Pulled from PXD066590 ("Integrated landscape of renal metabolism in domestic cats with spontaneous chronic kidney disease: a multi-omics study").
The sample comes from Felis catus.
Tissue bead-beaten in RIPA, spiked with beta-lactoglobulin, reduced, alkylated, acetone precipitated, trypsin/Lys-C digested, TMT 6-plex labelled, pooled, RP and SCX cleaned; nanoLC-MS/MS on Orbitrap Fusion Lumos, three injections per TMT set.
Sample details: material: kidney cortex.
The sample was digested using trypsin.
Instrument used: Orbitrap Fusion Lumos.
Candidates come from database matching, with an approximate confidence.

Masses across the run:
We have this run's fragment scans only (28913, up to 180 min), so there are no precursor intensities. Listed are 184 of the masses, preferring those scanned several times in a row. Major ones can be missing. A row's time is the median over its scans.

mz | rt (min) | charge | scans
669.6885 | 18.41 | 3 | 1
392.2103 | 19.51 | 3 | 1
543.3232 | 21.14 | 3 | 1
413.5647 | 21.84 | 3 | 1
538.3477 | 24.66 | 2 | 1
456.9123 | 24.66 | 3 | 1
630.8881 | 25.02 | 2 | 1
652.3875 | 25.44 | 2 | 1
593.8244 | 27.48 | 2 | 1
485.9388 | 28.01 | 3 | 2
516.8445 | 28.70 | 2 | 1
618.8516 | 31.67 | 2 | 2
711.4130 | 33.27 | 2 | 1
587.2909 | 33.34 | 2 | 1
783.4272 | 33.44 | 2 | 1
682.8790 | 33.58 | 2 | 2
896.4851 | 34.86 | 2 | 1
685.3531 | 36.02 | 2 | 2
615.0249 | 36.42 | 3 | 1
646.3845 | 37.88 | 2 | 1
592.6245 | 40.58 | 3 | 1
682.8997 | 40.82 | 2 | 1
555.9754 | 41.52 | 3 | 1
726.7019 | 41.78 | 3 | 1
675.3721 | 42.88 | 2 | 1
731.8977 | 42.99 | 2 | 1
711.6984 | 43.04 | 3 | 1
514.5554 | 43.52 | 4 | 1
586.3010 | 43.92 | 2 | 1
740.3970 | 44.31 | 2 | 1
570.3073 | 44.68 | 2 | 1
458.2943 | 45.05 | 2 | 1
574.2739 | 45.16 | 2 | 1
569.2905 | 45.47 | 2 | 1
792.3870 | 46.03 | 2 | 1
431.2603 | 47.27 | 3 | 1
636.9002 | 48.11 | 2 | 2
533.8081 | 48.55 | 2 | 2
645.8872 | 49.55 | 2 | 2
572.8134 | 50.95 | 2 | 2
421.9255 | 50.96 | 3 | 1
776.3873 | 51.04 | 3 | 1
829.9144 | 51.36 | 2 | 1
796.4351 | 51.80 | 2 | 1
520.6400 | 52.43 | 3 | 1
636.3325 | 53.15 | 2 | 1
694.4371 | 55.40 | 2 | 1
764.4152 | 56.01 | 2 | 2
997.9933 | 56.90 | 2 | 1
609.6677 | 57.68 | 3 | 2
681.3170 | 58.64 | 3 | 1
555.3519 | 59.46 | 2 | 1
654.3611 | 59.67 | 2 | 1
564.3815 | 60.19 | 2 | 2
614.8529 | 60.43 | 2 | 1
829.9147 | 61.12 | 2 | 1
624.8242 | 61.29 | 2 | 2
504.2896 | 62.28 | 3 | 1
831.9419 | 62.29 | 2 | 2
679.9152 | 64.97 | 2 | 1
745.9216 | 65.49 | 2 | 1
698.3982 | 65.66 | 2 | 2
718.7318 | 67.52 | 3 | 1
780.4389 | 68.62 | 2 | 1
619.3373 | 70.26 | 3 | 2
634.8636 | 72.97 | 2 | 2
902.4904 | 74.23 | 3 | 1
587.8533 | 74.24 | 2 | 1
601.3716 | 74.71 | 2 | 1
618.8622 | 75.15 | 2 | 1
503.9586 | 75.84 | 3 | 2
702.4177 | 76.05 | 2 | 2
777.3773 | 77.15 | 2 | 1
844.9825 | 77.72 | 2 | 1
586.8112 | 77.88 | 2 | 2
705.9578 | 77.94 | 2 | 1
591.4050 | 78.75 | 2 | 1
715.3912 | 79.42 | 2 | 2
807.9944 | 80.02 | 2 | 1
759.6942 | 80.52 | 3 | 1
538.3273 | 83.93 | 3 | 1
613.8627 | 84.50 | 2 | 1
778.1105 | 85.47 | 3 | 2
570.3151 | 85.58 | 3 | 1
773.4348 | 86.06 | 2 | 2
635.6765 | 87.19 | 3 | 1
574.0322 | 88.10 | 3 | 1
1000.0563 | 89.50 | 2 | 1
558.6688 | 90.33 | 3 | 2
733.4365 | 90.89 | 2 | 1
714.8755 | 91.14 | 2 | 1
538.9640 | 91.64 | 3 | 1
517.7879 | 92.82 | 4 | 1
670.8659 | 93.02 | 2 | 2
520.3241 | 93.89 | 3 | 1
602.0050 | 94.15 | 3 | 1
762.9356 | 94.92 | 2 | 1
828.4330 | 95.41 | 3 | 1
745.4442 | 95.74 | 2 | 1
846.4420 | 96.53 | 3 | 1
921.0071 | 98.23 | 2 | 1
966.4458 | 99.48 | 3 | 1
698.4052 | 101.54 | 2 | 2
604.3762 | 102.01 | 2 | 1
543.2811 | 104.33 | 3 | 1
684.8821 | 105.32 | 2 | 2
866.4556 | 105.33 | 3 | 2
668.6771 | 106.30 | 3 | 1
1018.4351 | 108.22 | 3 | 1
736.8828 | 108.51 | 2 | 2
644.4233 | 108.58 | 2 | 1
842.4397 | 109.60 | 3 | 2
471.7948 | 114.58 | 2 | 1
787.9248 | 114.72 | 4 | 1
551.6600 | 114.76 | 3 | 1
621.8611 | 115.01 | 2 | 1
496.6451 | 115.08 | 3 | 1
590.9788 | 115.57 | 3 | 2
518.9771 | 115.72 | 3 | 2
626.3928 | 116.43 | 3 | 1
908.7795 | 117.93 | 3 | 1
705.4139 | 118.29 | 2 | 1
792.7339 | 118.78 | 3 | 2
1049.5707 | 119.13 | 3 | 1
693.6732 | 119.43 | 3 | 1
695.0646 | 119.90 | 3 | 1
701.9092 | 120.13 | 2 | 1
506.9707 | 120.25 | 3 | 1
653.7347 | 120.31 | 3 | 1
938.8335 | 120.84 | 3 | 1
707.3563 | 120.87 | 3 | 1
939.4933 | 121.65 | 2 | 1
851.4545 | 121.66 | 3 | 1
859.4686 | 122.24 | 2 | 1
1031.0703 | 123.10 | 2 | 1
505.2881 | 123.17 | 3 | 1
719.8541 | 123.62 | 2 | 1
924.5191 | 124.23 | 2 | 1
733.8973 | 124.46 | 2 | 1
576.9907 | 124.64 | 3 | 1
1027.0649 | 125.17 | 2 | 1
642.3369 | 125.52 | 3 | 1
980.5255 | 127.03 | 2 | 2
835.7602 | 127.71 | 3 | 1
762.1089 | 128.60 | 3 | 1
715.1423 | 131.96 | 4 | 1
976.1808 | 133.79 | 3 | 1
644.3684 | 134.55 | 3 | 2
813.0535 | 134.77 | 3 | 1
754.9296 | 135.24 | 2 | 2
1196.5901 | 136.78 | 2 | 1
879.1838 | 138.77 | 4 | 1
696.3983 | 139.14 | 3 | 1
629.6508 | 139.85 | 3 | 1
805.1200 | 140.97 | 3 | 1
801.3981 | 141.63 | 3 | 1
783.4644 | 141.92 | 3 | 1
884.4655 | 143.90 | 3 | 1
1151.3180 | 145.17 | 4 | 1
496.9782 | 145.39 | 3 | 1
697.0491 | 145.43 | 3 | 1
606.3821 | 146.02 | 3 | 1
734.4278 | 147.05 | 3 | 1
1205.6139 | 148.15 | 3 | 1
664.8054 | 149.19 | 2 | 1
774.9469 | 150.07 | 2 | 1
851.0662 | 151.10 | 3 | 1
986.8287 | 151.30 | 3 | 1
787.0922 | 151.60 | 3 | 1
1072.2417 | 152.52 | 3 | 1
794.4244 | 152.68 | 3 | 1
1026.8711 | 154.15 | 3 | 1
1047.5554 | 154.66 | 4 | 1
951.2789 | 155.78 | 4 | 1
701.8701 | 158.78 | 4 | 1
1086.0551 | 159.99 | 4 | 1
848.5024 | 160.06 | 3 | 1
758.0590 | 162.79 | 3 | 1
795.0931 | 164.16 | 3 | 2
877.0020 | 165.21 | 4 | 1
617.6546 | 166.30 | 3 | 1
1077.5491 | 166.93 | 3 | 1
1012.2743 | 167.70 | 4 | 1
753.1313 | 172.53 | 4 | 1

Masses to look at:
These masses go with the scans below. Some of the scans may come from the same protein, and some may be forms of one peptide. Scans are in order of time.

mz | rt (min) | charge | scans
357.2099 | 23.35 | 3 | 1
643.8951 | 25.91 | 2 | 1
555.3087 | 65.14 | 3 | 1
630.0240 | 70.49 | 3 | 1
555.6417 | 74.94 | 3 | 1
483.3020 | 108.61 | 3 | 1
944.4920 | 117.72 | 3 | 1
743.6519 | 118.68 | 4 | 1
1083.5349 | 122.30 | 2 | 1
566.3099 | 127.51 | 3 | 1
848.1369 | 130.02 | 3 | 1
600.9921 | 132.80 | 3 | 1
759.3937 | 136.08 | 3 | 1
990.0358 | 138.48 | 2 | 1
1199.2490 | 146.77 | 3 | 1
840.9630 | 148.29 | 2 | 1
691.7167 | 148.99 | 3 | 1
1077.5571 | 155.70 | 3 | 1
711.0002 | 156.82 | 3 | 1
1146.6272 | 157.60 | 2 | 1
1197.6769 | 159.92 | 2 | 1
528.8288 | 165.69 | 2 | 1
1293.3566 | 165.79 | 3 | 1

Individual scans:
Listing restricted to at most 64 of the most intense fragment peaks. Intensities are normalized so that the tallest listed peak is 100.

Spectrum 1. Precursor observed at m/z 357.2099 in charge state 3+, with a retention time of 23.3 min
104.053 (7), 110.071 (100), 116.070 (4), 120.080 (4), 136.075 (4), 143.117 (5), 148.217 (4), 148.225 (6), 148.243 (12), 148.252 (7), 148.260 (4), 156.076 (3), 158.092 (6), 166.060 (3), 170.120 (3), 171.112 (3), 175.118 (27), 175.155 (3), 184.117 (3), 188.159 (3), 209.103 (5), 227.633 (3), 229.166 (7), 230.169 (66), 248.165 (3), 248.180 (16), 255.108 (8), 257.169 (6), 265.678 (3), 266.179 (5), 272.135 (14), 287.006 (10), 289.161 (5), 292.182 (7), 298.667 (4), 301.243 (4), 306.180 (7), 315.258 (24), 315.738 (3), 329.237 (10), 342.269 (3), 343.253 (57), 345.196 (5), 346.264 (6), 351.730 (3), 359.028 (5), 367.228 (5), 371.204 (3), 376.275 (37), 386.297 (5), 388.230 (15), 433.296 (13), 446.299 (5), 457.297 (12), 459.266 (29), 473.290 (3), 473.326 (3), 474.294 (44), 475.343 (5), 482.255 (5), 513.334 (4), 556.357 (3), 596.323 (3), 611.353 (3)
Candidates:
1. (+229.16)-IMHAVNR [99%]
Protein: Dipeptidyl peptidase 4 (DPP4, Q9N2I7)
Fragment assignments: {"immonium M": 104.053, "immonium H": 110.071, "internal AV-CO": 143.117, "y1-NH3": 158.092, "internal AV": 171.112, "y1": 175.118, "internal HA": 209.103, "whole tag": 230.169, "y2-NH3": 272.135, "y2": 289.161, "y5++": 298.667, "b3++": 306.180, "a1": 315.258, "b1": 343.253, "y3-NH3": 371.204, "y3": 388.230, "a2": 446.299, "y4": 459.266, "b2": 474.294, "y5": 596.323, "b3": 611.353}

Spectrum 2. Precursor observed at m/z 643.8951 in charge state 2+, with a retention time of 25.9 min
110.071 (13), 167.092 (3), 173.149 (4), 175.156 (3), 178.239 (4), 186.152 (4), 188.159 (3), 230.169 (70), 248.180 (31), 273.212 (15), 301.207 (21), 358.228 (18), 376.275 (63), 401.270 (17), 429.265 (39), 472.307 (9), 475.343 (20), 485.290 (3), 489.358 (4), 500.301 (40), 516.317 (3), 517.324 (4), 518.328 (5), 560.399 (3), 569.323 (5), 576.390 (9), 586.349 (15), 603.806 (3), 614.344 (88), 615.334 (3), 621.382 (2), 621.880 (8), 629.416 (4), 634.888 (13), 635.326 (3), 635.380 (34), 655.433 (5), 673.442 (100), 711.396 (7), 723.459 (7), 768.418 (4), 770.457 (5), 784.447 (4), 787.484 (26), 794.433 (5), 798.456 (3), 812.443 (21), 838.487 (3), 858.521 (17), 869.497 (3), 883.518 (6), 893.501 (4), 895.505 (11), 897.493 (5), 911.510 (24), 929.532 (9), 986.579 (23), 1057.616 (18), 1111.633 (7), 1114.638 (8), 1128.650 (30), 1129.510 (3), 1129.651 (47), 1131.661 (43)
Candidates:
1. (+229.16)-AGAANPTVK(+229.16) [99%]
Protein: Dipeptidyl peptidase 4 (DPP4, Q9N2I7)
Fragment assignments: {"whole tag": 230.169, "a1": 273.212, "b1": 301.207, "b2": 358.228, "y1": 376.275, "a3": 401.270, "b3": 429.265, "a4": 472.307, "y2": 475.343, "b4": 500.301, "y3": 576.390, "a5": 586.349, "b5": 614.344, "precursor-H2O++": 634.888, "precursor-NH3++": 635.380, "y4-H2O": 655.433, "y4": 673.442, "b6": 711.396, "y5-NH3": 770.457, "a7": 784.447, "y5": 787.484, "b7-H2O": 794.433, "b7": 812.443, "y6": 858.521, "a8": 883.518, "b8-H2O": 893.501, "b8": 911.510, "y8": 986.579}

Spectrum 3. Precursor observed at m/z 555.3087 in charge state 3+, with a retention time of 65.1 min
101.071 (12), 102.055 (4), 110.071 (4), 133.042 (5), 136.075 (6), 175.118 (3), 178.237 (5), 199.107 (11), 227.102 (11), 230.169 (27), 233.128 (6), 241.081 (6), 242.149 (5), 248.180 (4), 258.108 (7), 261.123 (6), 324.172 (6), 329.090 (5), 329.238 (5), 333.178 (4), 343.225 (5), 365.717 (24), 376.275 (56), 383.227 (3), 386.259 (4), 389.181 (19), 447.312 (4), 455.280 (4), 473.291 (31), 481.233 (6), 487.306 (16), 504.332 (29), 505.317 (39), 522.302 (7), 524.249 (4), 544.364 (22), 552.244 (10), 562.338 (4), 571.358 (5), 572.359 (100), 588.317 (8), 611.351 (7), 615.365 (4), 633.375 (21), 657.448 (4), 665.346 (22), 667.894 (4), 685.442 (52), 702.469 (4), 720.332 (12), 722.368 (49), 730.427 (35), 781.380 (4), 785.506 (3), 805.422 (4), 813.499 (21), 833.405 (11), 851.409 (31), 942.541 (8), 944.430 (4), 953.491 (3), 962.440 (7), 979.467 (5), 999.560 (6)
Candidates:
1. (+229.16)-VGSVLQEGC(+57.02)EK(+229.16) [99%]
Protein: Succinate dehydrogenase [ubiquinone] flavoprotein subunit, mitochondrial (SDHA, A0ABI7VTC6)
Fragment assignments: {"immonium Q": 101.071, "immonium E": 102.055, "immonium C(cam)": 133.042, "whole tag": 230.169, "internal LQ": 242.149, "internal QE": 258.108, "y3-H2O++": 324.172, "b1": 329.238, "y3++": 333.178, "y1": 376.275, "b2": 386.259, "b3-H2O": 455.280, "b3": 473.291, "y6-H2O++": 481.233, "y2-H2O": 487.306, "y2": 505.317, "a4": 544.364, "b4": 572.359, "a5": 657.448, "y3": 665.346, "b5": 685.442, "y4": 722.368, "a6": 785.506, "b6": 813.499, "y5-H2O": 833.405, "y5": 851.409, "b7": 942.541, "y6-NH3": 962.440, "y6": 979.467, "b8": 999.560}

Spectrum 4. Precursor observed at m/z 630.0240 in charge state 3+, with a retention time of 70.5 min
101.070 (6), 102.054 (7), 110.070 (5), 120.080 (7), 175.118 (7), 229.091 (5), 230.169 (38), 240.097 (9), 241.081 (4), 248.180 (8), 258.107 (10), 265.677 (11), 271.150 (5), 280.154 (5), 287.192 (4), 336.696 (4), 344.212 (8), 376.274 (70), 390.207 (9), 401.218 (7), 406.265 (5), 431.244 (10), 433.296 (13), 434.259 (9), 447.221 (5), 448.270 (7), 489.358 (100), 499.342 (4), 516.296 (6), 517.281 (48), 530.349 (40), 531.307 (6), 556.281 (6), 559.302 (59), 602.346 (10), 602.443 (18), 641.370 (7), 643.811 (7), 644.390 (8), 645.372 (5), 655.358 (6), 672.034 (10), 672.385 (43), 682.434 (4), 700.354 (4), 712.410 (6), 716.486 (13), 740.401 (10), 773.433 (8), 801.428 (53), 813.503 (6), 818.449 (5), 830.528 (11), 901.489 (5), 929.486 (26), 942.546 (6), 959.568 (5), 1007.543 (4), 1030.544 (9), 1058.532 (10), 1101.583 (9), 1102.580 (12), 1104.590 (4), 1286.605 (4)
Candidates:
1. (+229.16)-NSQLEQENNLLK(+229.16) [99%]
Protein: TSC22 domain family protein 1 (TSC22D1, A0ABI7XXF8)
Fragment assignments: {"immonium Q": 101.070, "immonium E": 102.054, "internal NN": 229.091, "whole tag": 230.169, "internal EQ-H2O": 240.097, "internal EQ": 258.107, "b1": 344.212, "y1": 376.274, "b2": 431.244, "y2": 489.358, "a3": 531.307, "b3": 559.302, "y3": 602.443, "a4": 644.390, "b4-NH3": 655.358, "b4": 672.385, "y4": 716.486, "a5": 773.433, "b5": 801.428, "y5-NH3": 813.503, "y5": 830.528, "a6": 901.489, "b6": 929.486, "y6-NH3": 942.546, "y6": 959.568, "b7": 1058.532, "b9": 1286.605}

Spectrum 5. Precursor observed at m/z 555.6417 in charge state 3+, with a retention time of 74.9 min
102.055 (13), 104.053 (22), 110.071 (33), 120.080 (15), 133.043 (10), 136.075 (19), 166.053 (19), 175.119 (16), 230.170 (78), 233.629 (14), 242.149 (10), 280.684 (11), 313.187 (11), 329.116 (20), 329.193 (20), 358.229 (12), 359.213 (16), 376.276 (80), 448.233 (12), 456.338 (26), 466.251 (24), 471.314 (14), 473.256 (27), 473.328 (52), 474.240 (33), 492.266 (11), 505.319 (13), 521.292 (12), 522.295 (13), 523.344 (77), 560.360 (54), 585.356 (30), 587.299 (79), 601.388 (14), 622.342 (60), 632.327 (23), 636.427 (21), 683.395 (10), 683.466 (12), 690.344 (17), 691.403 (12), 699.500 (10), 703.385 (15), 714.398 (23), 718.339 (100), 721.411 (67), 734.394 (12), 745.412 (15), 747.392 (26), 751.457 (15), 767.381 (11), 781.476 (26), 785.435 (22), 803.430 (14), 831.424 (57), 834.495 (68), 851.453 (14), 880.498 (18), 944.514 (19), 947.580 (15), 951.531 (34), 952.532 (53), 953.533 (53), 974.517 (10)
Candidates:
1. (+229.16)-M(+15.99)LQEVQMPSK(+229.16) [90%]
Protein: Dipeptidyl peptidase 4 (DPP4, Q9N2I7)
Fragment assignments: {"immonium E": 102.055, "immonium M": 104.053, "whole tag": 230.170, "y3++": 280.684, "y1": 376.276, "y3": 560.360, "b4-CH4SO": 683.395, "y4": 691.403, "b4": 747.392, "b6": 974.517}

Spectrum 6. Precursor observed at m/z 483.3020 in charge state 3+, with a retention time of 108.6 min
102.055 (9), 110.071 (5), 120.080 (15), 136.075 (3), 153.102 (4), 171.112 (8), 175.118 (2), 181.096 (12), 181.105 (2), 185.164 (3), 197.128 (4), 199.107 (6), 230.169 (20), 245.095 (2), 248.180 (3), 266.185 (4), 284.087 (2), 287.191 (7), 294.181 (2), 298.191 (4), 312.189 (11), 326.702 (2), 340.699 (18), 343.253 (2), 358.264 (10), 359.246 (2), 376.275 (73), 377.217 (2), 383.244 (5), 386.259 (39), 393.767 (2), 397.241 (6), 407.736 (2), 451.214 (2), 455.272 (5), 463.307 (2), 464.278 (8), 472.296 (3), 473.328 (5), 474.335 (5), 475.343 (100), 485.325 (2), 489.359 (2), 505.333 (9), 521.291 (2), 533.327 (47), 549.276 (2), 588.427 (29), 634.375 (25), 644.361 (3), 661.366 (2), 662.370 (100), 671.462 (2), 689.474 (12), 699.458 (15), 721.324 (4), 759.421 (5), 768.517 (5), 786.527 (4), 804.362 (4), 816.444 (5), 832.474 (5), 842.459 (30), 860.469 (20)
Candidates:
1. (+229.16)-GVFEPTIVK(+229.16) [99%]
Protein: T-complex protein 1 subunit alpha (TCP1, A0ABI7Z4U7)
Fragment assignments: {"immonium E": 102.055, "immonium F": 120.080, "internal PT-CO": 171.112, "internal PT-H2O": 181.096, "internal PT": 199.107, "whole tag": 230.169, "b1": 287.191, "internal PTI-H2O": 294.181, "internal PTI": 312.189, "a2": 358.264, "y1-NH3": 359.246, "y1": 376.275, "b2": 386.259, "y5++": 393.767, "y2": 475.343, "a3": 505.333, "b3": 533.327, "y3": 588.427, "a4": 634.375, "b4-H2O": 644.361, "b4": 662.370, "y4-H2O": 671.462, "y4": 689.474, "b5": 759.421, "y5-H2O": 768.517, "y5": 786.527, "a6": 832.474, "b6-H2O": 842.459, "b6": 860.469}

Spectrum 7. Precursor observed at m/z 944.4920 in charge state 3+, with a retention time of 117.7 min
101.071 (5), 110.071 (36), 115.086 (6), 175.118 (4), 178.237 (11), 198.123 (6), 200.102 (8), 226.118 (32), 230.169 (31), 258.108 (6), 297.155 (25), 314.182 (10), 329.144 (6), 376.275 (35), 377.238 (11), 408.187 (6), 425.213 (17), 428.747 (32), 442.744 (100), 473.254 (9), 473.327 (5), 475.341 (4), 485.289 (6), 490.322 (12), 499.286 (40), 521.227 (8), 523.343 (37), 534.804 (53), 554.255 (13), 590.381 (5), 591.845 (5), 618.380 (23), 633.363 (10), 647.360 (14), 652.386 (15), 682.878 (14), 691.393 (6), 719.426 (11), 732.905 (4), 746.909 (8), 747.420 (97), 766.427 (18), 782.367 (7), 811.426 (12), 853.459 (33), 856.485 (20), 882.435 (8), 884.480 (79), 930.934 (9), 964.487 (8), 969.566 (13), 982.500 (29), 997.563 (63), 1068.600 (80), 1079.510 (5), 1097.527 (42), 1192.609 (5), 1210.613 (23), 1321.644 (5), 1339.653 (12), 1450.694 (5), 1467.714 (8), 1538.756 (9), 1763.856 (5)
Candidates:
1. (+229.16)-FLQEHLAPQAQEIDQ(+0.98)SNEFK(+229.16) [99%]
Protein: Isovaleryl-CoA dehydrogenase, mitochondrial (IVD, A0ABI7Y7Z3)
Fragment assignments: {"immonium Q": 101.071, "immonium H": 110.071, "internal PQ-CO": 198.123, "internal QA": 200.102, "internal PQ": 226.118, "whole tag": 230.169, "internal QE": 258.108, "internal APQ": 297.155, "internal AQE": 329.144, "y1": 376.275, "b1": 377.238, "internal PQAQ": 425.213, "b5++": 442.744, "b2": 490.322, "b6++": 499.286, "y2": 523.343, "b7++": 534.804, "internal PQAQE": 554.255, "a3": 590.381, "b3": 618.380, "b9++": 647.360, "y3": 652.386, "b10++": 682.878, "a4": 719.426, "b11++": 746.909, "b4": 747.420, "y4": 766.427, "b12++": 811.426, "y5": 853.459, "a5": 856.485, "y13++": 882.435, "b5": 884.480, "y6-H2O": 964.487, "a6": 969.566, "y6": 982.500, "b6": 997.563, "b7": 1068.600, "y7-H2O": 1079.510, "y7": 1097.527, "y8-H2O": 1192.609, "y8": 1210.613, "y9-H2O": 1321.644, "y9": 1339.653, "y10-NH3": 1450.694, "y10": 1467.714, "y11": 1538.756, "y13": 1763.856}

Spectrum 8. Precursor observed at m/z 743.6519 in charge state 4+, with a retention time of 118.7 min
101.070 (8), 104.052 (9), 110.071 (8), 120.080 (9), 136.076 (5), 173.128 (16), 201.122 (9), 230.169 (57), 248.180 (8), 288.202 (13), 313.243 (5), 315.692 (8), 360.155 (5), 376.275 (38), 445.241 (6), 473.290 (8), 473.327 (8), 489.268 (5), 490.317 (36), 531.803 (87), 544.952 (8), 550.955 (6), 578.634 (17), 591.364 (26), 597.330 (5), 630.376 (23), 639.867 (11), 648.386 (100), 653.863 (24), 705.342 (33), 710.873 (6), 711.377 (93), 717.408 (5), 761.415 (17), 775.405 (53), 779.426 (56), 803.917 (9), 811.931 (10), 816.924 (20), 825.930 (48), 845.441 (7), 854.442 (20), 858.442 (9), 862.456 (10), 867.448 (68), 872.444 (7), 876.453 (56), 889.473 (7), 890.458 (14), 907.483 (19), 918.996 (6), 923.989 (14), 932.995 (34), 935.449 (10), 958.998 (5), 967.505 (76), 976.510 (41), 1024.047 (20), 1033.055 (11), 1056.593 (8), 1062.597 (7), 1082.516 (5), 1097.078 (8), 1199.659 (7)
Candidates:
1. (+229.16)-MQTDK(+229.16)PFDQTTISLQMGTNK(+229.16) [99%]
Protein: Calponin (CNN3, A0ABI7Y7Y3)
Fragment assignments: {"immonium Q": 101.070, "immonium M": 104.052, "immonium F": 120.080, "internal IS-CO": 173.128, "internal IS": 201.122, "whole tag": 230.169, "y4-H2O++": 315.692, "internal PFD": 360.155, "y1": 376.275, "y6-H2O++": 445.241, "y2-NH3": 473.290, "b2": 489.268, "y2": 490.317, "b5++": 531.803, "y3": 591.364, "y4-H2O": 630.376, "y4": 648.386, "b7++": 653.863, "b4": 705.342, "b8++": 711.377, "internal DK(+229.16)PF": 717.408, "y5-H2O": 761.415, "b9++": 775.405, "y5": 779.426, "b10-H2O++": 816.924, "b10++": 825.930, "b11-H2O++": 867.448, "b11++": 876.453, "y6-H2O": 889.473, "y6-NH3": 890.458, "y6": 907.483, "b12-H2O++": 923.989, "b12++": 932.995, "b13-H2O++": 967.505, "b13++": 976.510, "b14-H2O++": 1024.047, "b14++": 1033.055, "b5": 1062.597, "b15++": 1097.078}

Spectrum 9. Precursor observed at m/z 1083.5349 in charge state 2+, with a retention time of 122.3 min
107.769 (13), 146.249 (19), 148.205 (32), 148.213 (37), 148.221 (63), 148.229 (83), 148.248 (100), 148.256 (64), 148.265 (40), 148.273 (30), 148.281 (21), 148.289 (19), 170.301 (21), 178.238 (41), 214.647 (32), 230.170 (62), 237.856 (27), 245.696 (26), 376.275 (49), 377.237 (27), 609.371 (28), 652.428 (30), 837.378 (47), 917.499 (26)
Candidates:
1. (+229.16)-FTEDDQEYQEYLK(+229.16) [90%]
Protein: RNA guanine-7 methyltransferase activating subunit (UBE2A, A0ABI8A1C7)
Fragment assignments: {"whole tag": 230.170, "y1": 376.275, "b1": 377.237, "y3": 652.428, "b5": 837.378}

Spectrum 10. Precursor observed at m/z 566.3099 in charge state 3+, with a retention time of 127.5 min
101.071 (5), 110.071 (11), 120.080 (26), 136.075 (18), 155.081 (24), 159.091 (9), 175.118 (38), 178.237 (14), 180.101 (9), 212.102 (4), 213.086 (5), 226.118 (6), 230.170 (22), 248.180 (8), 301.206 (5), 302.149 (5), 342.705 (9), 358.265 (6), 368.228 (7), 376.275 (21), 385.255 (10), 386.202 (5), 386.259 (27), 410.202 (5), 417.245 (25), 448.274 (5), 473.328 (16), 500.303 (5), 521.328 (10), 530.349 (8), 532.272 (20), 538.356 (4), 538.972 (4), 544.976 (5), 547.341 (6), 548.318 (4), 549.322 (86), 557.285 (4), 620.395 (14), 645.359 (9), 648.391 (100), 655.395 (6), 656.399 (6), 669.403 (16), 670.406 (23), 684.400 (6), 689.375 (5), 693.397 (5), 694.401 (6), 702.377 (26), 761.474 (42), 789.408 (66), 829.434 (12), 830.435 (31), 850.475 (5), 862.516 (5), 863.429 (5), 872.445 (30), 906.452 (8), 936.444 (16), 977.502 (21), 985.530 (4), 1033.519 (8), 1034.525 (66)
Candidates:
1. (+229.16)-GVYVLM(+15.99)SGLDLER [99%]
Protein: Isovaleryl-CoA dehydrogenase, mitochondrial (IVD, A0ABI7Y7Z3)
Fragment assignments: {"immonium Y": 136.075, "y1": 175.118, "whole tag": 230.170, "a2": 358.265, "y7-H2O++": 386.202, "b2": 386.259, "y3": 417.245, "a3": 521.328, "y4": 532.272, "precursor-CH4SO+++": 544.976, "b3": 549.322, "a4": 620.395, "y5": 645.359, "b4": 648.391, "y6": 702.377, "b5": 761.474, "y7": 789.408, "y8-CH4SO": 872.445, "y8": 936.444, "y9-CH4SO": 985.530}

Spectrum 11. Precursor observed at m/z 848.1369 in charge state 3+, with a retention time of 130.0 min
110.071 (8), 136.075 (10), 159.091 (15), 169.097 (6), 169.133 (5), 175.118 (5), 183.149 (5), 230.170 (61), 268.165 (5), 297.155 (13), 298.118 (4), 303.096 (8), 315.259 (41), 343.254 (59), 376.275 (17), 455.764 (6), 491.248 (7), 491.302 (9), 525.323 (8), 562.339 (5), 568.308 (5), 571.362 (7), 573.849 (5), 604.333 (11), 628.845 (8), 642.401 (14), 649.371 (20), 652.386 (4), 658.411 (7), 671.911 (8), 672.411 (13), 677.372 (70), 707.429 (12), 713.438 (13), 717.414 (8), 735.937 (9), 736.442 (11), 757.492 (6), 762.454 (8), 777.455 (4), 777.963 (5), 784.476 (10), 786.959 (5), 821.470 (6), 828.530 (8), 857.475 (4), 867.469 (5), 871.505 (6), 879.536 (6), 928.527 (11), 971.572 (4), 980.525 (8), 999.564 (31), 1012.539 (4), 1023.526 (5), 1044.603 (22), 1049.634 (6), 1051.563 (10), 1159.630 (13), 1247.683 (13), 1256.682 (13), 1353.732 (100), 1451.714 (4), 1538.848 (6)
Candidates:
1. (+229.16)-LEVAAASGAPAQPVAMSLSADK(+229.16) [99%]
Protein: COMM domain-containing protein (COMMD4, A0ABI7ZYY1)
Fragment assignments: {"whole tag": 230.170, "internal PVA": 268.165, "internal PAQ": 297.155, "a1": 315.259, "b1": 343.254, "y1": 376.275, "y2": 491.302, "y3": 562.339, "b3": 571.362, "b4": 642.401, "y4": 649.371, "b5": 713.438, "y5": 762.454, "b6": 784.476, "b7": 871.505, "b8": 928.527, "a9": 971.572, "y7": 980.525, "b9": 999.564, "y8": 1051.563, "y10": 1247.683}
Probable co-eluting peptide: (+229.16)-IPPDSEATLVLVGR, 2+, precursor 848.50. Ions: y1 175.118, b4 652.386, y7 757.492, y8 828.530, y10 1044.603, y11 1159.630, y12 1256.682, y13 1353.732

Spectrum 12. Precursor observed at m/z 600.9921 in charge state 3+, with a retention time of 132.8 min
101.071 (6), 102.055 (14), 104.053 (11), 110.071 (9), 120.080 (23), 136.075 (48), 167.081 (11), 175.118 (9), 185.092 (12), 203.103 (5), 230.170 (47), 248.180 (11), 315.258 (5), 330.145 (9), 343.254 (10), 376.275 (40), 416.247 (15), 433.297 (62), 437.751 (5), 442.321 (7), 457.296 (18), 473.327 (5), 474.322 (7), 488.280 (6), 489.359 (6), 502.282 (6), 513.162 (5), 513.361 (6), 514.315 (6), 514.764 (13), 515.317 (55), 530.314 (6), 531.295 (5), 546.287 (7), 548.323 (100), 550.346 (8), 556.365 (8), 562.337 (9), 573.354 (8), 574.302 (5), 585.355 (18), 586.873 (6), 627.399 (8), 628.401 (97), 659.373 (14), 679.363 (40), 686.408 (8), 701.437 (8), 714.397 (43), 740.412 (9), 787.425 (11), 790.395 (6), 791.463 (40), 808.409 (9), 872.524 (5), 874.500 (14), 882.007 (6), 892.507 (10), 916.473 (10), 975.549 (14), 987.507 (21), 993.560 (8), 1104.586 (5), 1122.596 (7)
Candidates:
1. (+229.16)-WVIYTTEMN(+0.98)GK(+229.16) [99%]
Protein: NADH dehydrogenase [ubiquinone] 1 alpha subcomplex subunit 12 (NDUFA12, A0ABI7ZTX5)
Fragment assignments: {"immonium E": 102.055, "immonium M": 104.053, "immonium Y": 136.075, "internal TT-H2O": 185.092, "internal TT": 203.103, "whole tag": 230.170, "y1": 376.275, "b1": 416.247, "y2": 433.297, "b2": 515.317, "y3-H2O": 530.314, "y3-NH3": 531.295, "y3": 548.323, "b3": 628.401, "y4": 679.363, "y5-H2O": 790.395, "b4": 791.463, "y5": 808.409, "b5-H2O": 874.500, "b5": 892.507, "b6-H2O": 975.549, "b6": 993.560, "b7-H2O": 1104.586, "b7": 1122.596}

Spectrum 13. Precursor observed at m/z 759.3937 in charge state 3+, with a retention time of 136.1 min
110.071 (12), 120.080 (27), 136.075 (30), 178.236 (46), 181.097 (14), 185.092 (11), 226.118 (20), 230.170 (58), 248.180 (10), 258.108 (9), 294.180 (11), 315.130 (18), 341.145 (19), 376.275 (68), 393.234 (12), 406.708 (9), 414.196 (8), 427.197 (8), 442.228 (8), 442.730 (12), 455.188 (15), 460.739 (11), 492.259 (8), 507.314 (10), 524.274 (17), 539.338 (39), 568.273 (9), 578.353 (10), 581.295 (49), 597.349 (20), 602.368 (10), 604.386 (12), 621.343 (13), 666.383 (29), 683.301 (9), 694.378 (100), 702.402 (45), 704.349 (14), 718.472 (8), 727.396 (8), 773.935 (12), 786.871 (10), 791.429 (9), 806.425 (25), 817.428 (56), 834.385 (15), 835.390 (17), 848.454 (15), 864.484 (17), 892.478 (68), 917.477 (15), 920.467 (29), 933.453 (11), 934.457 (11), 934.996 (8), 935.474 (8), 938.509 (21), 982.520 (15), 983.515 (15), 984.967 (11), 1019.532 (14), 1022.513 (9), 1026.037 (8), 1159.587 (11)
Candidates:
1. (+229.16)-YMGLPTPQDNLDYYK(+229.16) [99%]
Protein: Dipeptidyl peptidase 4 (DPP4, Q9N2I7)
Fragment assignments: {"immonium Y": 136.075, "internal PQ": 226.118, "whole tag": 230.170, "internal PQD": 341.145, "y1": 376.275, "b1": 393.234, "internal PQDN": 455.188, "b2": 524.274, "y2": 539.338, "internal PQDNL": 568.273, "b3": 581.295, "a4": 666.383, "internal PQDNLD": 683.301, "b4": 694.378, "y3": 702.402, "b5": 791.429, "y4": 817.428, "a6": 864.484, "b6": 892.478, "y7": 1159.587}

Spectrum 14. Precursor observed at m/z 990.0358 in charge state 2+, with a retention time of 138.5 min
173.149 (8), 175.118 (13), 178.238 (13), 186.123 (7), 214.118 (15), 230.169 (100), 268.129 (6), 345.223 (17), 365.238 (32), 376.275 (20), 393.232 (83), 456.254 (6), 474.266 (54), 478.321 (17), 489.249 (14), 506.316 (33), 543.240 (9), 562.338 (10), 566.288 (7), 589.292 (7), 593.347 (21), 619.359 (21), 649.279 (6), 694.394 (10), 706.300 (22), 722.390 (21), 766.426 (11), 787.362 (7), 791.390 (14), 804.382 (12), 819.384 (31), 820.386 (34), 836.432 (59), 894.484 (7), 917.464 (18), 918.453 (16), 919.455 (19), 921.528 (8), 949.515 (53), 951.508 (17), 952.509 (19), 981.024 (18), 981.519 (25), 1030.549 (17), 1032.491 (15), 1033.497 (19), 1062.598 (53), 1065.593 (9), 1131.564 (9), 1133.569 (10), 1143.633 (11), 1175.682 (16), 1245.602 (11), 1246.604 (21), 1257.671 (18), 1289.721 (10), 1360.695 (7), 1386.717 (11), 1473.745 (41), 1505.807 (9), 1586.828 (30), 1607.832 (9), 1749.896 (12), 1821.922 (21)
Candidates:
1. (+229.16)-YISENLIINTDELGR [99%]
Protein: T-complex protein 1 subunit alpha (TCP1, A0ABI7Z4U7)
Fragment assignments: {"y1": 175.118, "whole tag": 230.169, "y3": 345.223, "a1": 365.238, "b1": 393.232, "y4-H2O": 456.254, "y4": 474.266, "a2": 478.321, "b2": 506.316, "y5": 589.292, "b3": 593.347, "a4": 694.394, "b4": 722.390, "y7-NH3": 787.362, "y7": 804.382, "b5": 836.432, "y8": 917.464, "b6": 949.515, "precursor-H2O++": 981.024, "precursor-NH3++": 981.519, "y9": 1030.549, "b7": 1062.598, "y10": 1143.633, "b8": 1175.682, "y11": 1257.671, "b9": 1289.721, "y12": 1386.717, "y13": 1473.745, "b11": 1505.807, "y14": 1586.828}
Probable co-eluting peptide: (+229.16)-GSDC(+57.02)GIVNVNIPTSGAEIGGAFGGEK(+229.16), 3+, precursor 988.84. Ions: y1 376.275, b3 489.249, y3 562.338, y4 619.359, b4 649.279, b5 706.300, y5 766.426, b6 819.384, y7 894.484, b7 918.453, y8 951.508, b8 1032.491, b9 1131.564, b10 1245.602

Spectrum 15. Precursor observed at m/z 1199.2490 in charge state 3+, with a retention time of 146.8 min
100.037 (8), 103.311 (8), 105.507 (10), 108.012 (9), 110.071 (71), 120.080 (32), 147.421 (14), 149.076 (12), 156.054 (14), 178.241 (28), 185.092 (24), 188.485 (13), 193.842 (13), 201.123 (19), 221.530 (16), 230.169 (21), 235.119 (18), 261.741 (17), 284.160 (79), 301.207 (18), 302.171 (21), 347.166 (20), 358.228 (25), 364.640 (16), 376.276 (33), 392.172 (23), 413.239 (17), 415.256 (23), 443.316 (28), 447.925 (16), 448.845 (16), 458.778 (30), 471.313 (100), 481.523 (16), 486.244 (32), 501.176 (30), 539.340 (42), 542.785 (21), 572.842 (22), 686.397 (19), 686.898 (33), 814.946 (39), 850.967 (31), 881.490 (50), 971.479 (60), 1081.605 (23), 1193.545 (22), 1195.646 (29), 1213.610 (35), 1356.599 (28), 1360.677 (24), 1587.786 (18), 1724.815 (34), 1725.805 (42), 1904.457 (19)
Candidates:
1. (+229.16)-AGLPC(+57.02)QDLEFVQFHPTGIYGAGC(+57.02)LITEGC(+57.02)R [90%]
Protein: Succinate dehydrogenase [ubiquinone] flavoprotein subunit, mitochondrial (SDHA, A0ABI7VTC6)
Fragment assignments: {"immonium H": 110.071, "immonium F": 120.080, "whole tag": 230.169, "b1": 301.207, "b2": 358.228, "y3": 392.172, "a3": 443.316, "b3": 471.313, "internal PC(+57.02)QD": 501.176, "b7": 971.479, "y11": 1193.545, "b9": 1213.610, "y12": 1356.599, "b10": 1360.677, "b12": 1587.786, "y16": 1724.815, "y16 13C": 1725.805}

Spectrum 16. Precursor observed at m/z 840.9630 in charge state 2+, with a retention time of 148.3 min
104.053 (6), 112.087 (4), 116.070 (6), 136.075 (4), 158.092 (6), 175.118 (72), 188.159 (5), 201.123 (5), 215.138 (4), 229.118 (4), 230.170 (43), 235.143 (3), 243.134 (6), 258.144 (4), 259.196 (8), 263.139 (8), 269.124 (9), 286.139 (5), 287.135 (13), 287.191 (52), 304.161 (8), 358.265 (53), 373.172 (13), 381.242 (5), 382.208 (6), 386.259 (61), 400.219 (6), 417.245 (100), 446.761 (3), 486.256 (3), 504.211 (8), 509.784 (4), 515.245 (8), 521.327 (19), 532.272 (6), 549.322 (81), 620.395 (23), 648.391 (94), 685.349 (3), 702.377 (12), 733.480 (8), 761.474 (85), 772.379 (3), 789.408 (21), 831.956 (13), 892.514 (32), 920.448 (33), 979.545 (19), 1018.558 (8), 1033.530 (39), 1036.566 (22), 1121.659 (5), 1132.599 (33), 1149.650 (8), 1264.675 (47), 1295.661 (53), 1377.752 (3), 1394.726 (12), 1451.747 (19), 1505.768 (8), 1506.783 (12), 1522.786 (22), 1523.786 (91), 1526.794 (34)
Compared with scan 10, this peptide measures about 16.00 Da lighter. Shared peaks include that scan's b3, b4, b5, y1, y3, y4, y6 and y7. Shifted by that mass: that scan's y8 to 920.448.
Candidates:
1. (+229.16)-GVYVLMSGLDLER [99%]
Protein: Isovaleryl-CoA dehydrogenase, mitochondrial (IVD, A0ABI7Y7Z3)
Fragment assignments: {"immonium M": 104.053, "immonium R-NH3": 112.087, "immonium Y": 136.075, "y1-NH3": 158.092, "y1": 175.118, "internal LD-CO": 201.123, "internal LE-CO": 215.138, "internal LD": 229.118, "whole tag": 230.170, "internal VY-CO": 235.143, "internal LE": 243.134, "internal SGL": 258.144, "a1": 259.196, "internal VY": 263.139, "internal GLD": 286.139, "y2-NH3": 287.135, "b1": 287.191, "y2": 304.161, "a2": 358.265, "internal SGLD": 373.172, "b2": 386.259, "y3-NH3": 400.219, "y3": 417.245, "y4-NH3": 515.245, "a3": 521.327, "y4": 532.272, "b3": 549.322, "a4": 620.395, "b4": 648.391, "y6-NH3": 685.349, "y6": 702.377, "a5": 733.480, "b5": 761.474, "y7-NH3": 772.379, "y7": 789.408, "precursor-H2O++": 831.956, "b6": 892.514, "y8": 920.448, "b7": 979.545, "b8-H2O": 1018.558, "y9": 1033.530, "b8": 1036.566, "a9": 1121.659, "y10": 1132.599, "b9": 1149.650, "b10": 1264.675, "y11": 1295.661, "b11": 1377.752, "y12": 1394.726}

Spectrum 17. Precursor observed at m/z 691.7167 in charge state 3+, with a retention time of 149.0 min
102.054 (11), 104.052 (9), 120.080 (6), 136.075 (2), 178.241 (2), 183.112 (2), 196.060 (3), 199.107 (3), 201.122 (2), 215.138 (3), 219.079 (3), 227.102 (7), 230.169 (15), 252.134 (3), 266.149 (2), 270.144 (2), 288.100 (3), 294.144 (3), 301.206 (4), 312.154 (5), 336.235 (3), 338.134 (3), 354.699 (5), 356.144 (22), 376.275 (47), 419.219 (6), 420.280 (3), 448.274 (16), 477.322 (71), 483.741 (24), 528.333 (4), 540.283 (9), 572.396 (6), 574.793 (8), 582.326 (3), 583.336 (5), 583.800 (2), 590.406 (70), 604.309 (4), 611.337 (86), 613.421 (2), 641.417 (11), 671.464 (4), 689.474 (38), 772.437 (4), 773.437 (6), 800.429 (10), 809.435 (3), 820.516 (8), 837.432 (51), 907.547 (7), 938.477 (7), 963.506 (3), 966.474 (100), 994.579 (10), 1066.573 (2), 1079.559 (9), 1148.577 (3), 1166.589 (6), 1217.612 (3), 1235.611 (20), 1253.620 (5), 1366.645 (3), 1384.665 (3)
Candidates:
1. (+229.16)-AFYPEEISSMVLTK(+229.16) [99%]
Protein: Heat shock protein family A (Hsp70) member 1B (LOC105260573, A0ABI7Y0D6)
Fragment assignments: {"immonium E": 102.054, "immonium M": 104.052, "immonium F": 120.080, "immonium Y": 136.075, "internal IS-H2O": 183.112, "internal PE-CO": 199.107, "internal IS": 201.122, "internal LT": 215.138, "internal SM": 219.079, "internal PE": 227.102, "whole tag": 230.169, "b1": 301.206, "y4-H2O++": 336.235, "internal PEE-H2O": 338.134, "internal PEE": 356.144, "y1": 376.275, "a2": 420.280, "b2": 448.274, "y2": 477.322, "y3-H2O": 572.396, "a3": 583.336, "y3": 590.406, "b3": 611.337, "y4-H2O": 671.464, "y4": 689.474, "a5": 809.435, "y5": 820.516, "b5": 837.432, "y6": 907.547, "a6": 938.477, "b6": 966.474, "y7": 994.579, "b7": 1079.559, "b8-H2O": 1148.577, "b8": 1166.589, "b9-H2O": 1235.611, "b9": 1253.620, "b10-H2O": 1366.645, "b10": 1384.665}

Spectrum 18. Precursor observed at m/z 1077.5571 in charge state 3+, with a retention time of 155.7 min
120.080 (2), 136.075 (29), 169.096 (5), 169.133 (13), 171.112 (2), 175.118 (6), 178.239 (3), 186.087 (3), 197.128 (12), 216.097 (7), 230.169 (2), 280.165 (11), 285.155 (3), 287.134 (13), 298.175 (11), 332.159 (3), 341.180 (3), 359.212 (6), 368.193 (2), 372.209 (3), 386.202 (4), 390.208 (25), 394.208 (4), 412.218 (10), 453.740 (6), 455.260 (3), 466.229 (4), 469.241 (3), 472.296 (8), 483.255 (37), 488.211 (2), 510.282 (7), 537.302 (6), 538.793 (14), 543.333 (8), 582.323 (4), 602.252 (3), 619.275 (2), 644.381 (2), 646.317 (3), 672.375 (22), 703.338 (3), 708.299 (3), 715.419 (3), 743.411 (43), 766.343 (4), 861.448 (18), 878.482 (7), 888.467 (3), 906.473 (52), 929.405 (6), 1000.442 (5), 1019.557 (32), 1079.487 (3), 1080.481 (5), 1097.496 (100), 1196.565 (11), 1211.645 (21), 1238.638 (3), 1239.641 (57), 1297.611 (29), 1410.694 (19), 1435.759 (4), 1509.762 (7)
Candidates:
1. (+229.16)-EIAEAYLGYPVTNAVITVPAYFNDSQR [99%]
Protein: Heat shock protein family A (Hsp70) member 1B (LOC105260573, A0ABI7Y0D6)
Fragment assignments: {"immonium F": 120.080, "immonium Y": 136.075, "internal PA": 169.096, "internal PV-CO": 169.133, "internal LG": 171.112, "y1": 175.118, "internal NA": 186.087, "internal PV": 197.128, "internal TN": 216.097, "whole tag": 230.169, "internal PVT-H2O": 280.165, "internal NAV": 285.155, "internal TNA": 287.134, "internal PVT": 298.175, "internal PAY": 332.159, "b1": 359.212, "internal VTNA": 386.202, "y3": 390.208, "internal PVTN": 412.218, "b2": 472.296, "internal PVTNA": 483.255, "y4-NH3": 488.211, "b3": 543.333, "internal PVTNAV": 582.323, "y5-NH3": 602.252, "y5": 619.275, "a4": 644.381, "b4": 672.375, "internal PAYFND": 708.299, "a5": 715.419, "b5": 743.411, "y6": 766.343, "a6": 878.482, "b6-H2O": 888.467, "b6": 906.473, "y7": 929.405, "y8": 1000.442, "b7": 1019.557, "y9-H2O": 1079.487, "y9": 1097.496, "y10": 1196.565, "a9": 1211.645, "b9": 1239.641, "y11": 1297.611, "y12": 1410.694, "b11": 1435.759, "y13": 1509.762}

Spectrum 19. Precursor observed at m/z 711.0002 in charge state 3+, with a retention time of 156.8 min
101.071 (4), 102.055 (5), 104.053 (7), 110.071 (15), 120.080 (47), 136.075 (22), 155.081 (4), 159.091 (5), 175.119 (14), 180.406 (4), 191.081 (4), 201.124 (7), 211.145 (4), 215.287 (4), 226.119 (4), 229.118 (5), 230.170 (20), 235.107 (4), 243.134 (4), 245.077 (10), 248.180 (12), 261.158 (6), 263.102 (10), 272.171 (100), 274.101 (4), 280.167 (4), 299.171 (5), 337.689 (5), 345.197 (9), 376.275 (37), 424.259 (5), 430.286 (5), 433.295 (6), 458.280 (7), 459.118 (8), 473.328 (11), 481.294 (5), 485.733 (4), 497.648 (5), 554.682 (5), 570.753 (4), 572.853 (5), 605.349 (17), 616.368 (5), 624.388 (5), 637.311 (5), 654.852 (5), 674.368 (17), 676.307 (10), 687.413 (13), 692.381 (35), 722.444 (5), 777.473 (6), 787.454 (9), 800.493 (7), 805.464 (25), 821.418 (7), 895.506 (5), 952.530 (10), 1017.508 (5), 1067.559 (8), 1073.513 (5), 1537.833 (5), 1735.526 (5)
Candidates:
1. (+229.16)-DLFSLFDESGDGTMDPR [99%]
Protein: Lysophosphatidylcholine acyltransferase 1 (LPCAT1, A0ABI7VPJ7)
Fragment assignments: {"immonium E": 102.055, "immonium M": 104.053, "immonium F": 120.080, "y1": 175.119, "internal SL": 201.124, "whole tag": 230.170, "internal FS": 235.107, "internal DE": 245.077, "internal LF": 261.158, "internal FD": 263.102, "y2": 272.171, "internal ESG": 274.101, "b1": 345.197, "a2": 430.286, "b2": 458.280, "b3": 605.349, "b4-H2O": 674.368, "y6": 676.307, "b4": 692.381, "a5": 777.473, "b5-H2O": 787.454, "b5": 805.464, "b6": 952.530, "b7": 1067.559}

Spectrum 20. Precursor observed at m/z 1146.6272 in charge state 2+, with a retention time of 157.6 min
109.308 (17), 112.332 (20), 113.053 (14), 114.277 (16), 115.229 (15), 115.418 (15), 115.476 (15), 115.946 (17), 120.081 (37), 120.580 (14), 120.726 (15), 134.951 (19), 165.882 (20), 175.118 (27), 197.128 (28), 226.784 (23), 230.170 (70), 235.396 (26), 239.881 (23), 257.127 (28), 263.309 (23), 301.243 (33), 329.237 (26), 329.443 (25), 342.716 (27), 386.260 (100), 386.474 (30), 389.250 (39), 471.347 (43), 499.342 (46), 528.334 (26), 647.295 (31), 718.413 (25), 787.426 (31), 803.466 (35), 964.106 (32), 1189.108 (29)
Candidates:
1. (+229.16)-VGLPEFAEYLGVPVSDTLR isolated at M+1 [75%]
Protein: Lysophosphatidylcholine acyltransferase 1 (LPCAT1, A0ABI7VPJ7), if the peptide is right
Fragment assignments: {"immonium F": 120.081, "y1": 175.118, "whole tag": 230.170, "a1": 301.243, "b1": 329.237, "b2": 386.260, "y3": 389.250, "a3": 471.347, "b3": 499.342, "y7": 787.426}

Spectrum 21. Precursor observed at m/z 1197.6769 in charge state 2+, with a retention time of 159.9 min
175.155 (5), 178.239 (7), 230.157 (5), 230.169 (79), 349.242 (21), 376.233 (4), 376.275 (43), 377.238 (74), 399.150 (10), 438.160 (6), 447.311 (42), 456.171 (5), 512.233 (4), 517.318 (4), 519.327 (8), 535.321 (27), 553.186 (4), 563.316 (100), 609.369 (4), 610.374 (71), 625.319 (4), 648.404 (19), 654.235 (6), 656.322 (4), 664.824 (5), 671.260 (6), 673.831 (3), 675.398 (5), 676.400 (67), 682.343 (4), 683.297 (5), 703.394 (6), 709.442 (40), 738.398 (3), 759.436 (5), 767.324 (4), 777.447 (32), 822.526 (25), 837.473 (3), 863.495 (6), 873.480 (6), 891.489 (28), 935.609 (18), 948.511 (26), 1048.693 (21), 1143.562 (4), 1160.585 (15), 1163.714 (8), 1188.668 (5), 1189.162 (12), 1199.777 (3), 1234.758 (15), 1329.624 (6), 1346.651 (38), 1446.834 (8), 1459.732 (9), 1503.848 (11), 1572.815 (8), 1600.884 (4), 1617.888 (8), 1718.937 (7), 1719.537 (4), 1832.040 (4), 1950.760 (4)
Candidates:
1. (+229.16)-FWITNGPDADILLVYAK(+229.16) [99%]
Protein: Isovaleryl-CoA dehydrogenase, mitochondrial (IVD, A0ABI7Y7Z3)
Fragment assignments: {"whole tag": 230.169, "a1": 349.242, "y1": 376.275, "b1": 377.238, "internal PDAD": 399.150, "y2": 447.311, "internal PDADI": 512.233, "a2": 535.321, "b2": 563.316, "y9-NH3++": 609.369, "y3": 610.374, "internal PDADIL": 625.319, "a3": 648.404, "y10++": 675.398, "b3": 676.400, "y4": 709.442, "b4-H2O": 759.436, "b4": 777.447, "y5": 822.526, "a5": 863.495, "b5-H2O": 873.480, "b5": 891.489, "y6": 935.609, "b6": 948.511, "y7": 1048.693, "b8-NH3": 1143.562, "b8": 1160.585, "y8": 1163.714, "precursor-H2O++": 1188.668, "precursor-NH3++": 1189.162, "y9": 1234.758, "b10-NH3": 1329.624, "b10": 1346.651, "y11": 1446.834, "b11": 1459.732, "y12": 1503.848, "b12": 1572.815, "y13-NH3": 1600.884, "y13": 1617.888, "y14": 1718.937, "y15": 1832.040}

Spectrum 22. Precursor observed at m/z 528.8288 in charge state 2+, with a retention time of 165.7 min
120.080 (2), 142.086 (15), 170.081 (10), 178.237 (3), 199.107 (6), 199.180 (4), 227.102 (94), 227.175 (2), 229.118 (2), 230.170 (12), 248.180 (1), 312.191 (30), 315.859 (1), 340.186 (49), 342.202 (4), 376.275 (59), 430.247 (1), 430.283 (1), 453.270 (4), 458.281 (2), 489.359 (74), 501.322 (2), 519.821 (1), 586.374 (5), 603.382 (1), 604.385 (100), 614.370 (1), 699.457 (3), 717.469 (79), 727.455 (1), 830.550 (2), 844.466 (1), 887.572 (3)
Candidates:
1. (+42.01)-SPLVELK(+229.16) [95%]
Protein: U6 snRNA-associated Sm-like protein LSm4 (LSM4, A0ABI7YNH2)
Fragment assignments: {"a2": 199.107, "b2": 227.102, "internal VE": 229.118, "whole tag": 230.170, "a3": 312.191, "b3": 340.186, "internal LVE": 342.202, "y1": 376.275, "y2": 489.359, "precursor-H2O++": 519.821, "y4-H2O": 699.457, "y4": 717.469, "y5": 830.550}

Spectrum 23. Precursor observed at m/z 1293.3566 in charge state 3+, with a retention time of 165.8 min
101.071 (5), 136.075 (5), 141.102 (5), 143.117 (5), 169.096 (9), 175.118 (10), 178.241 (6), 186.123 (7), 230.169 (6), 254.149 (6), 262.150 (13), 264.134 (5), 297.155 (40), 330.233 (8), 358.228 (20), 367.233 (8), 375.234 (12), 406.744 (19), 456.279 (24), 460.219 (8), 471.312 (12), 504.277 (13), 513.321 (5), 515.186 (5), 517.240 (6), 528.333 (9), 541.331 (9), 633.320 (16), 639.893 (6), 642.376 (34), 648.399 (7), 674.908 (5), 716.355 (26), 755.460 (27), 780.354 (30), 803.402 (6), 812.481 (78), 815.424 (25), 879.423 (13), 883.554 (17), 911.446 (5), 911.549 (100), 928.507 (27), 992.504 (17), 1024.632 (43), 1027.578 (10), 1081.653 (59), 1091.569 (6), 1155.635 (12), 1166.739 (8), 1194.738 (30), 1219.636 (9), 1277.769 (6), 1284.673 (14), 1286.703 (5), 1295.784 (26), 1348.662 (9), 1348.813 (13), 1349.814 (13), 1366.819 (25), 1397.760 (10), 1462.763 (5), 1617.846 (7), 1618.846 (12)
Candidates:
1. (+229.16)-QLGNLGVLGITAPAQYGGSGLGYLEQVLVM(+15.99)EEISR [99%]
Protein: Isovaleryl-CoA dehydrogenase, mitochondrial (IVD, A0ABI7Y7Z3)
Fragment assignments: {"immonium Q": 101.071, "immonium Y": 136.075, "internal AP-CO": 141.102, "internal AP": 169.096, "y1": 175.118, "whole tag": 230.169, "y2": 262.150, "internal PAQ": 297.155, "a1": 330.233, "b1": 358.228, "y3": 375.234, "internal PAQY": 460.219, "b2": 471.312, "y4": 504.277, "internal PAQYG": 517.240, "b3": 528.333, "y5": 633.320, "b4": 642.376, "y6-CH4SO": 716.355, "b5": 755.460, "y6": 780.354, "b6": 812.481, "y7-CH4SO": 815.424, "y7": 879.423, "a7": 883.554, "b7": 911.549, "y8-CH4SO": 928.507, "y8": 992.504, "b8": 1024.632, "y9-CH4SO": 1027.578, "b9": 1081.653, "y9": 1091.569, "y10-CH4SO": 1155.635, "a10": 1166.739, "b10": 1194.738, "y10": 1219.636, "b11-H2O": 1277.769, "y11-CH4SO": 1284.673, "b11": 1295.784, "b12-H2O": 1348.813, "b12-H2O 13C": 1349.814, "b12": 1366.819, "y12-CH4SO": 1397.760, "y14-CH4SO": 1617.846, "y31++": 1618.846}

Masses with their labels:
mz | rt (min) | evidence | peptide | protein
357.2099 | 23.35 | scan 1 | (+229.16)-IMHAVNR | DPP4
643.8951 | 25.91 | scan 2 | (+229.16)-AGAANPTVK(+229.16) | DPP4
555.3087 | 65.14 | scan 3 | (+229.16)-VGSVLQEGC(+57.02)EK(+229.16) | SDHA
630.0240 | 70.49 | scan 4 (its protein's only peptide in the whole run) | (+229.16)-NSQLEQENNLLK(+229.16) | TSC22D1 (rests on one peptide)
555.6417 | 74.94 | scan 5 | (+229.16)-M(+15.99)LQEVQMPSK(+229.16) | DPP4
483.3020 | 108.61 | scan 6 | (+229.16)-GVFEPTIVK(+229.16) | TCP1
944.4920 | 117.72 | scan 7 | (+229.16)-FLQEHLAPQAQEIDQ(+0.98)SNEFK(+229.16) | IVD
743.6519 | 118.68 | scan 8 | (+229.16)-MQTDK(+229.16)PFDQTTISLQMGTNK(+229.16) | CNN3
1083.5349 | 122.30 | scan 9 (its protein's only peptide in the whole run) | (+229.16)-FTEDDQEYQEYLK(+229.16) | UBE2A (rests on one peptide)
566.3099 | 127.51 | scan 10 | (+229.16)-GVYVLM(+15.99)SGLDLER | IVD
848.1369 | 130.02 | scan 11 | (+229.16)-LEVAAASGAPAQPVAMSLSADK(+229.16) | COMMD4
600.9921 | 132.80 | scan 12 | (+229.16)-WVIYTTEMN(+0.98)GK(+229.16) | NDUFA12
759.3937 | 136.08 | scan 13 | (+229.16)-YMGLPTPQDNLDYYK(+229.16) | DPP4
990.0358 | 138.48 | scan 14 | (+229.16)-YISENLIINTDELGR | TCP1
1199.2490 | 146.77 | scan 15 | (+229.16)-AGLPC(+57.02)QDLEFVQFHPTGIYGAGC(+57.02)LITEGC(+57.02)R | SDHA
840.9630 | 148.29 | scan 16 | (+229.16)-GVYVLMSGLDLER | IVD
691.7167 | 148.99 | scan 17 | (+229.16)-AFYPEEISSMVLTK(+229.16) | Heat shock protein family A (Hsp70) member 1B (A0ABI7Y0D6)
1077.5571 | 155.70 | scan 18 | (+229.16)-EIAEAYLGYPVTNAVITVPAYFNDSQR | Heat shock protein family A (Hsp70) member 1B (A0ABI7Y0D6)
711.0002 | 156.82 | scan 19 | (+229.16)-DLFSLFDESGDGTMDPR | LPCAT1
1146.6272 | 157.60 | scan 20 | (+229.16)-VGLPEFAEYLGVPVSDTLR isolated at M+1 (uncertain) | LPCAT1, if the peptide is right
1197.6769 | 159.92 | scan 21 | (+229.16)-FWITNGPDADILLVYAK(+229.16) | IVD
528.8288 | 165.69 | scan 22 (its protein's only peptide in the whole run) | (+42.01)-SPLVELK(+229.16) | LSM4 (rests on one peptide)
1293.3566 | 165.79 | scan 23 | (+229.16)-QLGNLGVLGITAPAQYGGSGLGYLEQVLVM(+15.99)EEISR | IVD

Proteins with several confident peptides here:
- Scans 1, 2, 5 and 13: 4 peptides of Dipeptidyl peptidase 4 (DPP4, Q9N2I7). These scans cover residues 258-266, 502-511, 589-595 and 669-683 of its 765 residues.
- Scans 3 and 15: 2 peptides of Succinate dehydrogenase [ubiquinone] flavoprotein subunit, mitochondrial (SDHA, A0ABI7VTC6). These scans cover residues 295-324 and 540-550 of its 676 residues.
- Scans 6 and 14: 2 peptides of T-complex protein 1 subunit alpha (TCP1, A0ABI7Z4U7). These scans cover residues 131-145 and 516-524 of its 570 residues.
- Scans 7, 10, 16, 21 and 23: 4 peptides of Isovaleryl-CoA dehydrogenase, mitochondrial (IVD, A0ABI7Y7Z3). These scans cover residues 62-81, 89-123, 200-216 and 278-290 of its 429 residues.
- Scans 17 and 18: 2 peptides of Heat shock protein family A (Hsp70) member 1B (LOC105260573, A0ABI7Y0D6). These scans cover residues 113-126 and 129-155 of its 641 residues.